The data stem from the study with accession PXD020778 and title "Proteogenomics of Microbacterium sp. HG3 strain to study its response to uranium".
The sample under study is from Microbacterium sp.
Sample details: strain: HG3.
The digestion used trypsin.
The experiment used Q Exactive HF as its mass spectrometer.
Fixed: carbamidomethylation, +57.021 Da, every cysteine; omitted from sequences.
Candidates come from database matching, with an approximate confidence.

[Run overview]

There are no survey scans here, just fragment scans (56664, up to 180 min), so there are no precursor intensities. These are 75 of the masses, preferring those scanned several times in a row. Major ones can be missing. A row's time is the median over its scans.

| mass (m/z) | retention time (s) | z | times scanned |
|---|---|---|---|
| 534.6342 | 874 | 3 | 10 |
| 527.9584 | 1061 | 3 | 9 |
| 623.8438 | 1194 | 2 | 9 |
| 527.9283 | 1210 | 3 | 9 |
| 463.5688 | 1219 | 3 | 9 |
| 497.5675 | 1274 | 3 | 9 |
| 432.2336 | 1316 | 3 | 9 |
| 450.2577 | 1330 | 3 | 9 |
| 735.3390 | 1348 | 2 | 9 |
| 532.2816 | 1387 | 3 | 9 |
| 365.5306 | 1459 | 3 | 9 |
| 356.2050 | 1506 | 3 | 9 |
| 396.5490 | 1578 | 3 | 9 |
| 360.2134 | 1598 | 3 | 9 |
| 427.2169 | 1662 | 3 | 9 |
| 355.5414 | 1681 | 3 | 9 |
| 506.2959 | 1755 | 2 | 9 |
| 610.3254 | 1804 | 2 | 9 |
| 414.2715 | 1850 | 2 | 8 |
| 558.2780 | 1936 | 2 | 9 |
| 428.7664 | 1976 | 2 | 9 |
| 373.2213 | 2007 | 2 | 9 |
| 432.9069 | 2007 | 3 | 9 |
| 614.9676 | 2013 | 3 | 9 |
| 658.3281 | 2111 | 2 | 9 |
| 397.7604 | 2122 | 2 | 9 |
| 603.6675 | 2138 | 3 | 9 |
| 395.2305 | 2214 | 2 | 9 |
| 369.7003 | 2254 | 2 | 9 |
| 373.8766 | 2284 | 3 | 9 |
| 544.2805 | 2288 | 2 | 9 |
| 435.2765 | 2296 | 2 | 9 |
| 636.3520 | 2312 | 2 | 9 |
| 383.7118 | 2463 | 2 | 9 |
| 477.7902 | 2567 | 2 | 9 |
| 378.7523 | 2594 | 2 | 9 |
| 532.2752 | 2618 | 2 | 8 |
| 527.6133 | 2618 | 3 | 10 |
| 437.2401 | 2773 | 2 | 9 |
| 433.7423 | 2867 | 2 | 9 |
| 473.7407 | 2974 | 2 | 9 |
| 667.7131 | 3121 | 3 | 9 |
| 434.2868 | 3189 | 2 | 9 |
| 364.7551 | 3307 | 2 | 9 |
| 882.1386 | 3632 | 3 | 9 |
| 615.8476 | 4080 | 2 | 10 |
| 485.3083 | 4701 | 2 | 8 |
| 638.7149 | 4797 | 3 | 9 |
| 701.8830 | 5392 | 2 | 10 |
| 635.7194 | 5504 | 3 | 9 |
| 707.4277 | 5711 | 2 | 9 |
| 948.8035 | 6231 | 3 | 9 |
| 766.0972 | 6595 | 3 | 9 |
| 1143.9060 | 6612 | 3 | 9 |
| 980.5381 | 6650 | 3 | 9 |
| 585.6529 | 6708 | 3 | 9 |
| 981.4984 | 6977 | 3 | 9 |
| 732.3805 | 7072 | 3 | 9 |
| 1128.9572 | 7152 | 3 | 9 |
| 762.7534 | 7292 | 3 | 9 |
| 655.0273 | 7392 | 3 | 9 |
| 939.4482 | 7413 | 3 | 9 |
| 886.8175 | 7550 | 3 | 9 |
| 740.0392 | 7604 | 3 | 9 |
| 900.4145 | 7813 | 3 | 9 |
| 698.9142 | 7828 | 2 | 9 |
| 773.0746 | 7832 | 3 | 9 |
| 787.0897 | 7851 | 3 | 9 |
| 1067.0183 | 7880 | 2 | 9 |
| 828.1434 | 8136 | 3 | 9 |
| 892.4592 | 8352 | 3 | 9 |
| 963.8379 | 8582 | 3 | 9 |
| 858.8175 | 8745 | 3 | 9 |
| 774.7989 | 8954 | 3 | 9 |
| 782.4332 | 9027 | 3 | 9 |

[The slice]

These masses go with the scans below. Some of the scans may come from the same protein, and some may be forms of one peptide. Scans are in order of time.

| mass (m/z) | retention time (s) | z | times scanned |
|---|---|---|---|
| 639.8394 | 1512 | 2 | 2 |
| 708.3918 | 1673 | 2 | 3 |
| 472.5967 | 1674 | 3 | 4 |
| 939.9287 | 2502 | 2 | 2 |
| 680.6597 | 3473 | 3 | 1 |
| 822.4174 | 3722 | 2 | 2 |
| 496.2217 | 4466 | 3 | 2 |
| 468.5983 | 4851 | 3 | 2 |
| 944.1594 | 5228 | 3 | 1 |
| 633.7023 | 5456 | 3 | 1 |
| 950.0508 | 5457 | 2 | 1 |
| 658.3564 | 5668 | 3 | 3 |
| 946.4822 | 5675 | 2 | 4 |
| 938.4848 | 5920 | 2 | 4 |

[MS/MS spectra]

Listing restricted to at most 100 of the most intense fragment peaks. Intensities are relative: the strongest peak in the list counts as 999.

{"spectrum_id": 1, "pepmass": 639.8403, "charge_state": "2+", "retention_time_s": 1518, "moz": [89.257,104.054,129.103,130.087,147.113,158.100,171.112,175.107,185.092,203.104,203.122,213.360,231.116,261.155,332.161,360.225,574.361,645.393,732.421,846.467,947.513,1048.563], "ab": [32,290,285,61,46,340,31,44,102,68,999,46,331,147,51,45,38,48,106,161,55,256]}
Interpretation: MVTTNSATLVNK - very high, 99%
Matched peaks: y1 at 147.113, y2 at 261.155, y3 at 360.225, y5 at 574.361, y6 at 645.393, y7 at 732.421, y8 at 846.467, y9 at 947.513, y10 at 1048.563, b2 at 231.116, b3 at 332.161, y1-H2O at 129.103, y1-NH3 at 130.087, a2 at 203.122, internal-TT-CO at 175.107, internal-TT-H2O at 185.092, internal-TT at 203.104, imm(M) at 104.054

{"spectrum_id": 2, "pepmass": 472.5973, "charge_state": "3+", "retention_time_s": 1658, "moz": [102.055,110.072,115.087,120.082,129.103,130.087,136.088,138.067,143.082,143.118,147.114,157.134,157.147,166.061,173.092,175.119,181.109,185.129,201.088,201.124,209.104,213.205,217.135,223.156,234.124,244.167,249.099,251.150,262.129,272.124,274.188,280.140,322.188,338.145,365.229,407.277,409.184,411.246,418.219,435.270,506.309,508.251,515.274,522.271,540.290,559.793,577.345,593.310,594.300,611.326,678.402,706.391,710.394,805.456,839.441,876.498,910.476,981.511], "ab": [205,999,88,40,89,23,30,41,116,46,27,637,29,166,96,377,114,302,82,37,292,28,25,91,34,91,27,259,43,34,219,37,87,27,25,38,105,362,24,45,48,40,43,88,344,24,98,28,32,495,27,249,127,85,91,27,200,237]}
Interpretation: ALLHAAEVAEHVR - very high, 99%
Matched peaks: y1 at 175.119, y2 at 274.188, y3 at 411.246, y4 at 540.290, y5 at 611.326, y6 at 710.394, y7 at 839.441, y8 at 910.476, y9 at 981.511, y10++ at 559.793, b2 at 185.129, b4 at 435.270, b5 at 506.309, b6 at 577.345, b7 at 706.391, b8 at 805.456, b9 at 876.498, y5-H2O at 593.310, y5-NH3 at 594.300, a2 at 157.134, a4 at 407.277, internal-AA-CO at 115.087, internal-AA at 143.082, internal-AE-CO at 173.092, internal-HA-CO at 181.109, internal-AE at 201.088, internal-HA at 209.104, internal-LH-CO at 223.156, internal-LH at 251.150, internal-AAE at 272.124, internal-HAA at 280.140, internal-LHA at 322.188, internal-AEH at 338.145, internal-HAAE at 409.184, imm(E) at 102.055, imm(H) at 110.072

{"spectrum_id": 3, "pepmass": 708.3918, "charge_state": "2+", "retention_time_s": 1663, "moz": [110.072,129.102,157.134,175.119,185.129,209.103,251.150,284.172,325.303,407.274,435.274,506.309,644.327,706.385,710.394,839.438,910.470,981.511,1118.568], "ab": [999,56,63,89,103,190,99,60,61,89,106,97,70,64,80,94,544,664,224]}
The same neutral mass as scan 2, at another charge and at about the same time. The peaks in common include that scan's b4, b5, b7, y1, y6, y7, y8 and y9.
Interpretation: ALLHAAEVAEHVR - very high, 99%
Matched peaks: y1 at 175.119, y6 at 710.394, y7 at 839.438, y8 at 910.470, y9 at 981.511, y10 at 1118.568, b2 at 185.129, b4 at 435.274, b5 at 506.309, b7 at 706.385, a2 at 157.134, a4 at 407.274, internal-HA at 209.103, internal-LH at 251.150, imm(H) at 110.072

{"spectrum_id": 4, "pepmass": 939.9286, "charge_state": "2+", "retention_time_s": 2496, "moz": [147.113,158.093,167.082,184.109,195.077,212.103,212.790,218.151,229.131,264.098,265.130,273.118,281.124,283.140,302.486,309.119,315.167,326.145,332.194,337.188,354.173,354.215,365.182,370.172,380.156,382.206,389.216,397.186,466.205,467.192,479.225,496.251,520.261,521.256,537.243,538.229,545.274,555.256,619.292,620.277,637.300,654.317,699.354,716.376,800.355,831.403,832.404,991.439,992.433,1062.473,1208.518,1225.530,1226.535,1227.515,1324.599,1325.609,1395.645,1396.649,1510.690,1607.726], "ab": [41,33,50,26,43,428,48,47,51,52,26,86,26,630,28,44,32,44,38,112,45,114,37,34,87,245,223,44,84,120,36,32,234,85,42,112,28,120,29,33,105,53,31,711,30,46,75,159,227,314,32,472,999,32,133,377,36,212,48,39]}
Interpretation: ASNPNAVYACDPVMGNAK - very high, 99%
Matched peaks: y1 at 147.113, y2 at 218.151, y3 at 332.194, y4 at 389.216, y5 at 520.261, y7 at 716.376, y8 at 831.403, y9 at 991.439, y10 at 1062.473, y11 at 1225.530, y12 at 1324.599, y13 at 1395.645, b3 at 273.118, b4 at 370.172, b6 at 555.256, b7 at 654.317, y3-NH3 at 315.167, y7-NH3 at 699.354, y11-NH3 at 1208.518, b5-H2O at 466.205, b5-NH3 at 467.192, b6-H2O at 537.243, b6-NH3 at 538.229, b7-NH3 at 637.300, b8-NH3 at 800.355, internal-NP-CO at 184.109, internal-NP at 212.103, internal-PNA at 283.140, internal-NPN at 326.145, internal-NPNA at 397.186, internal-PNAVY at 545.274

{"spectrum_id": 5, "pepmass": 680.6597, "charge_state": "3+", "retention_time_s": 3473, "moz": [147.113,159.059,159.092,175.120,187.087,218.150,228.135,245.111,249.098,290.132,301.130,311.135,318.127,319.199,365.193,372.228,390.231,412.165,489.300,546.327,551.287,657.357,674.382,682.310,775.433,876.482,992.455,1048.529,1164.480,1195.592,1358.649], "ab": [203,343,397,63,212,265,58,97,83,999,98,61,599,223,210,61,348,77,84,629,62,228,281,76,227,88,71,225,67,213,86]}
Interpretation: MWVQHYFGDTTQGVATAK - very high, 99%
Matched peaks: y1 at 147.113, y2 at 218.150, y3 at 319.199, y4 at 390.231, y5 at 489.300, y6 at 546.327, y7 at 674.382, y8 at 775.433, y9 at 876.482, y11 at 1048.529, y12 at 1195.592, y13 at 1358.649, b2 at 318.127, b5 at 682.310, b7 at 992.455, b9 at 1164.480, y4-H2O at 372.228, y7-NH3 at 657.357, a2 at 290.132, internal-VQ at 228.135, internal-HY at 301.130, internal-VQH at 365.193, imm(W) at 159.092

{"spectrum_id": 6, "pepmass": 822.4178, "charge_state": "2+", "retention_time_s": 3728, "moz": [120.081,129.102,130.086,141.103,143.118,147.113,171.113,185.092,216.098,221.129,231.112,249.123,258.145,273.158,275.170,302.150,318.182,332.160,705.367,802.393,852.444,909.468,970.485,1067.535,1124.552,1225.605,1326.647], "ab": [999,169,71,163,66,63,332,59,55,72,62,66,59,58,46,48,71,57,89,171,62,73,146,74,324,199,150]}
Interpretation: VAFTTGGTGFTTDLQK - very high, 99%
Matched peaks: y1 at 147.113, y2 at 275.170, y6 at 705.367, y7 at 852.444, y8 at 909.468, y10 at 1067.535, y11 at 1124.552, y12 at 1225.605, y13 at 1326.647, b2 at 171.113, b3 at 318.182, y1-H2O at 129.102, y1-NH3 at 130.086, y2-NH3 at 258.145, a2 at 143.118, internal-TGG at 216.098, internal-FT-CO at 221.129, internal-FT-H2O at 231.112, internal-FT at 249.123, imm(F) at 120.081

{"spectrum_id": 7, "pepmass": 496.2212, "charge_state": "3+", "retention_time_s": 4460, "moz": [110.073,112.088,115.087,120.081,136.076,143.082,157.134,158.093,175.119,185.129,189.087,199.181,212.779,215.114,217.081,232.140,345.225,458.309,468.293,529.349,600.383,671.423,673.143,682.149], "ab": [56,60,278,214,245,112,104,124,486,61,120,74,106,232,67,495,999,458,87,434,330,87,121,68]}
Interpretation: unassigned

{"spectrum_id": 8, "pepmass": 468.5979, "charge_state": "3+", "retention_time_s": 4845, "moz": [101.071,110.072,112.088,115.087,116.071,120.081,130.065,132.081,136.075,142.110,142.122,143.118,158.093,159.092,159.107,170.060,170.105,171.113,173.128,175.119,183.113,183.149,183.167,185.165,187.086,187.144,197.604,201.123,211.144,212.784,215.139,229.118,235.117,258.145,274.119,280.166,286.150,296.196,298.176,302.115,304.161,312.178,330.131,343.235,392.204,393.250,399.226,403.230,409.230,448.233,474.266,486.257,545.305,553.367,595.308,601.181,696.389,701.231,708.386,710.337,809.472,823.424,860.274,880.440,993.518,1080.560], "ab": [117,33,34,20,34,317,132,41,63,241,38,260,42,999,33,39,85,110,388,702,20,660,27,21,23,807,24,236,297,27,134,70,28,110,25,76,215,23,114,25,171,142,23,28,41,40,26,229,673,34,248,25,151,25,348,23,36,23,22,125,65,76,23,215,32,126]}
Interpretation: LPISLGLDWPHR - very high, 99%
Matched peaks: y1 at 175.119, y2 at 312.178, y3 at 409.230, y4 at 595.308, y5 at 710.337, y6 at 823.424, y7 at 880.440, y8 at 993.518, y9 at 1080.560, b2 at 211.144, b8 at 809.472, y1-NH3 at 158.093, y3-NH3 at 392.204, b4-H2O at 393.250, a2 at 183.149, internal-LG-CO at 143.118, internal-LG at 171.113, internal-IS-CO at 173.128, internal-IS-H2O at 183.113, internal-IS at 201.123, internal-LD at 229.118, internal-PH at 235.117, internal-SLG at 258.145, internal-DW-CO at 274.119, internal-PIS-H2O at 280.166, internal-PIS at 298.176, internal-DW at 302.115, internal-LGLD at 399.226, imm(H) at 110.072, imm(R-NH3) at 112.088, imm(W) at 159.092

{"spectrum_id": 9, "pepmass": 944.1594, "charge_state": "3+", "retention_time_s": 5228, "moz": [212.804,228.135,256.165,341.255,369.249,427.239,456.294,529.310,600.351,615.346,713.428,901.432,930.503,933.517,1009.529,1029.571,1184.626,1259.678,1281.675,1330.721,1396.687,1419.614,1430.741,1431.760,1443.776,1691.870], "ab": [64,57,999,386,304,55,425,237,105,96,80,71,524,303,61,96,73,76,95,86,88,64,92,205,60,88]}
Interpretation: IAAIIGTDESPAPVVDHDVPAFPLTER - high, 90%
Matched peaks: y5 at 615.346, y8 at 930.503, y9 at 1029.571, y12 at 1396.687, y15 at 1691.870, b3 at 256.165, b4 at 369.249, a4 at 341.255

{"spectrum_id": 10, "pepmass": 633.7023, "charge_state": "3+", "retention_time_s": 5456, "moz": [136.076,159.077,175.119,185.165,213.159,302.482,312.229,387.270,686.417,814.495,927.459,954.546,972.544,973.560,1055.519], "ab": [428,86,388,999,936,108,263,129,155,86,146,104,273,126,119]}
Interpretation: VIVLGSTGSIGTQALDVIR - high, 90%
Matched peaks: y1 at 175.119, y3 at 387.270, y6 at 686.417, y9 at 972.544, b2 at 213.159, b3 at 312.229, a2 at 185.165, internal-TG at 159.077

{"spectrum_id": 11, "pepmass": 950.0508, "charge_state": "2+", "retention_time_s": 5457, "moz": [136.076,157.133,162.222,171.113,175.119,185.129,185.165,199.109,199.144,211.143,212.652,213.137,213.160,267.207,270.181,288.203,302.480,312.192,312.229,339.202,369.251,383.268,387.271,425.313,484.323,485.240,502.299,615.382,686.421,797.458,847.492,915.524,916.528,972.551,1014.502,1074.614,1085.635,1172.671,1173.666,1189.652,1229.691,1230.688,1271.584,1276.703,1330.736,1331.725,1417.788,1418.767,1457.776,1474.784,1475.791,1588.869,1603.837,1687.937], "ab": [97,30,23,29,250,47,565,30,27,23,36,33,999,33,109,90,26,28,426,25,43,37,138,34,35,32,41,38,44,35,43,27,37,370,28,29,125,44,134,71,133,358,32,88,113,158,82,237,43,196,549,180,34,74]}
Same neutral mass as scan 10, in a different charge state and at about the same time. The peaks in common include scan 10's b2, b3, y1, y3, y6 and y9.
Interpretation: VIVLGSTGSIGTQALDVIR - very high, 99%
Matched peaks: y1 at 175.119, y2 at 288.203, y3 at 387.271, y4 at 502.299, y5 at 615.382, y6 at 686.421, y8 at 915.524, y9 at 972.551, y11 at 1172.671, y12 at 1229.691, y13 at 1330.736, y14 at 1417.788, y15 at 1474.784, b2 at 213.160, b3 at 312.229, b4 at 425.313, b12 at 1085.635, y7-NH3 at 797.458, y15-NH3 at 1457.776, a2 at 185.165, internal-AL-CO at 157.133, internal-LG at 171.113, internal-AL at 185.129, internal-VLG at 270.181, internal-IVLG at 383.268

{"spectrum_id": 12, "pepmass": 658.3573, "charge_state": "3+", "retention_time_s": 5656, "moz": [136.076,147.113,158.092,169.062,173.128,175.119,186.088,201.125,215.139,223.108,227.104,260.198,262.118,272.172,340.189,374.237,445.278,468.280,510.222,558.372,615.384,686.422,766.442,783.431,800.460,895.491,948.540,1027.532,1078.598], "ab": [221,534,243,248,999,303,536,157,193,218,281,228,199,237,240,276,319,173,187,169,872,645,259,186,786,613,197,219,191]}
Interpretation: GQKPELIEMFNAGLANLK - very high, 99%
Matched peaks: y1 at 147.113, y2 at 260.198, y3 at 374.237, y4 at 445.278, y6 at 615.384, y7 at 686.422, y8 at 800.460, b2 at 186.088, b7 at 766.442, b8 at 895.491, y8-NH3 at 783.431, b2-NH3 at 169.062, a2 at 158.092, internal-PE at 227.104, internal-FN at 262.118, internal-PEL at 340.189, internal-KPEL at 468.280

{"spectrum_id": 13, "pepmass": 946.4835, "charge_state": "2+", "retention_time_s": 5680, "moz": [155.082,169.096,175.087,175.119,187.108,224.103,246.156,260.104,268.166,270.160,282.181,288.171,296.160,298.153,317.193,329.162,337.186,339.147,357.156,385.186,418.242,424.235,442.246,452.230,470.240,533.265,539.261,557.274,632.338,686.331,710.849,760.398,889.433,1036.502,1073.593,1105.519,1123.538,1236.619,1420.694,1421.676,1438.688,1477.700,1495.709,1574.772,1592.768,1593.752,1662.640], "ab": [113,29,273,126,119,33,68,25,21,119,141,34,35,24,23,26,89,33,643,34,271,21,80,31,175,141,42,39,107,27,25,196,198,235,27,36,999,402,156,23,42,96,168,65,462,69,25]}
Interpretation: VSIPGW(ox)ISFEQVDTAAR - high, 90%
Matched peaks: y1 at 175.119, y2 at 246.156, y3 at 317.193, y4 at 418.242, y5 at 533.265, y6 at 632.338, y7 at 760.398, y8 at 889.433, y9 at 1036.502, y10 at 1123.538, y11 at 1236.619, y12 at 1438.688, y13 at 1495.709, y14 at 1592.768, b2 at 187.108, y10-H2O at 1105.519, y12-H2O at 1420.694, y12-NH3 at 1421.676, y12-H2O++ at 710.849, y13-H2O at 1477.700, y14-H2O at 1574.772, b2-H2O at 169.096, b3-H2O at 282.181, internal-PG at 155.082, internal-GW(ox) at 260.104, internal-IPG at 268.166, internal-PGW(ox) at 357.156, internal-IPGW(ox) at 470.240, internal-PGW(ox)IS at 557.274

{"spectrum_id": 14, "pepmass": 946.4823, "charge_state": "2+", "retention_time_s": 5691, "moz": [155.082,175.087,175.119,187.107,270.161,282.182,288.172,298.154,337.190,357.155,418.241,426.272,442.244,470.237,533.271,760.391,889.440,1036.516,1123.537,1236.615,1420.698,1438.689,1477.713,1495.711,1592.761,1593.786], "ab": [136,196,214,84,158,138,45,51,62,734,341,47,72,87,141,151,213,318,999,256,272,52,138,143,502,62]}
Same precursor as scan 13 and at about the same time. Recurring here: scan 13's y7, y8, y9, y10, y11, y12, y13 and y14.
Interpretation: VSIPGW(ox)ISFEQVDTAAR - high, 90%
Matched peaks: y1 at 175.119, y4 at 418.241, y5 at 533.271, y7 at 760.391, y8 at 889.440, y9 at 1036.516, y10 at 1123.537, y11 at 1236.615, y12 at 1438.689, y13 at 1495.711, y14 at 1592.761, b2 at 187.107, y12-H2O at 1420.698, y13-H2O at 1477.713, b3-H2O at 282.182, internal-PG at 155.082, internal-PGW(ox) at 357.155, internal-IPGW(ox) at 470.237

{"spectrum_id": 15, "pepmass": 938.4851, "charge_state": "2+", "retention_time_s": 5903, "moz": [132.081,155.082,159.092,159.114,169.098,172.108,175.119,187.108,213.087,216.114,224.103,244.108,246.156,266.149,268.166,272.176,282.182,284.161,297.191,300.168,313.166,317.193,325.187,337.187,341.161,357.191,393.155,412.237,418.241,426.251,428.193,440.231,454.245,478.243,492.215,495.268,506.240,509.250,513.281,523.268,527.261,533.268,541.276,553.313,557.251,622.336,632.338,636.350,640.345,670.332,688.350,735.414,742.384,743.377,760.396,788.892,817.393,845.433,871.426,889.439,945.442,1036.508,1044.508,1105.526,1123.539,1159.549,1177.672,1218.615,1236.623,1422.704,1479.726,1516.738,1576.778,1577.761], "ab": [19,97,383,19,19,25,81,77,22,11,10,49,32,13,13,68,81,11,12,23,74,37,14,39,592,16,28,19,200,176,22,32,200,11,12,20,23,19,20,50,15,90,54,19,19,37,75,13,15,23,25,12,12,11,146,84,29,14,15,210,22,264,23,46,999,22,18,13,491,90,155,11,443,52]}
Relative to scan 14, the neutral mass is about 15.99 Da lighter. The peaks in common include that scan's y1, y4, y5, y7, y8, y9, y10 and y11. Moved by the same mass: that scan's y12 to 1422.704, y13 to 1479.726, y14 to 1576.778.
Interpretation: VSIPGWISFEQVDTAAR - very high, 99%
Matched peaks: y1 at 175.119, y2 at 246.156, y3 at 317.193, y4 at 418.241, y5 at 533.268, y6 at 632.338, y7 at 760.396, y8 at 889.439, y9 at 1036.508, y10 at 1123.539, y11 at 1236.623, y12 at 1422.704, y13 at 1479.726, y14 at 1576.778, y14++ at 788.892, y15++ at 845.433, b2 at 187.108, b6 at 640.345, y3-NH3 at 300.168, y7-H2O at 742.384, y8-H2O at 871.426, y10-H2O at 1105.526, y11-H2O at 1218.615, b2-H2O at 169.098, b3-H2O at 282.182, b6-H2O at 622.336, b7-H2O at 735.414, a2 at 159.114, internal-PG at 155.082, internal-GW-CO at 216.114, internal-GW at 244.108, internal-IPG at 268.166, internal-PGW at 341.161, internal-GWI at 357.191, internal-IPGW at 454.245, internal-PGWIS at 541.276, internal-PGWISF at 688.350, imm(W) at 159.092

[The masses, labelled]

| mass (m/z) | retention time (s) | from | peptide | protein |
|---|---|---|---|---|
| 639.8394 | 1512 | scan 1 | MVTTNSATLVNK | dxr |
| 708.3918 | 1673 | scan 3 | ALLHAAEVAEHVR | - |
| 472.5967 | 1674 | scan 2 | ALLHAAEVAEHVR | - |
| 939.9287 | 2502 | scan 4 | ASNPNAVYACDPVMGNAK | - |
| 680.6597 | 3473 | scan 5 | MWVQHYFGDTTQGVATAK | CDP-glycerol glycerophosphotransferase family protein (A0ACD4B2J5) |
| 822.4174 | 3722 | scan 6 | VAFTTGGTGFTTDLQK | - |
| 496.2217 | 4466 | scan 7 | no label | - |
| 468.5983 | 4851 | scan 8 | LPISLGLDWPHR | dxr |
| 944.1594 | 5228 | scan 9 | IAAIIGTDESPAPVVDHDVPAFPLTER | - |
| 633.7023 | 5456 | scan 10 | VIVLGSTGSIGTQALDVIR | dxr |
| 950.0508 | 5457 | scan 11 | VIVLGSTGSIGTQALDVIR | dxr |
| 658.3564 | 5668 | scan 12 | GQKPELIEMFNAGLANLK | - |
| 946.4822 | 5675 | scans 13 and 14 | VSIPGW(ox)ISFEQVDTAAR | HU family DNA-binding protein (A0ACD4B633) |
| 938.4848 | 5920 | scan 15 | VSIPGWISFEQVDTAAR | HU family DNA-binding protein (A0ACD4B633) |

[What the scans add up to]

- Scans 1, 8, 10 and 11: 3 peptides of 1-deoxy-D-xylulose 5-phosphate reductoisomerase (dxr, A0AAD3X6X4, Microbacterium maritypicum). These scans cover residues 4-22, 181-192 and 242-253 of its 360 residues.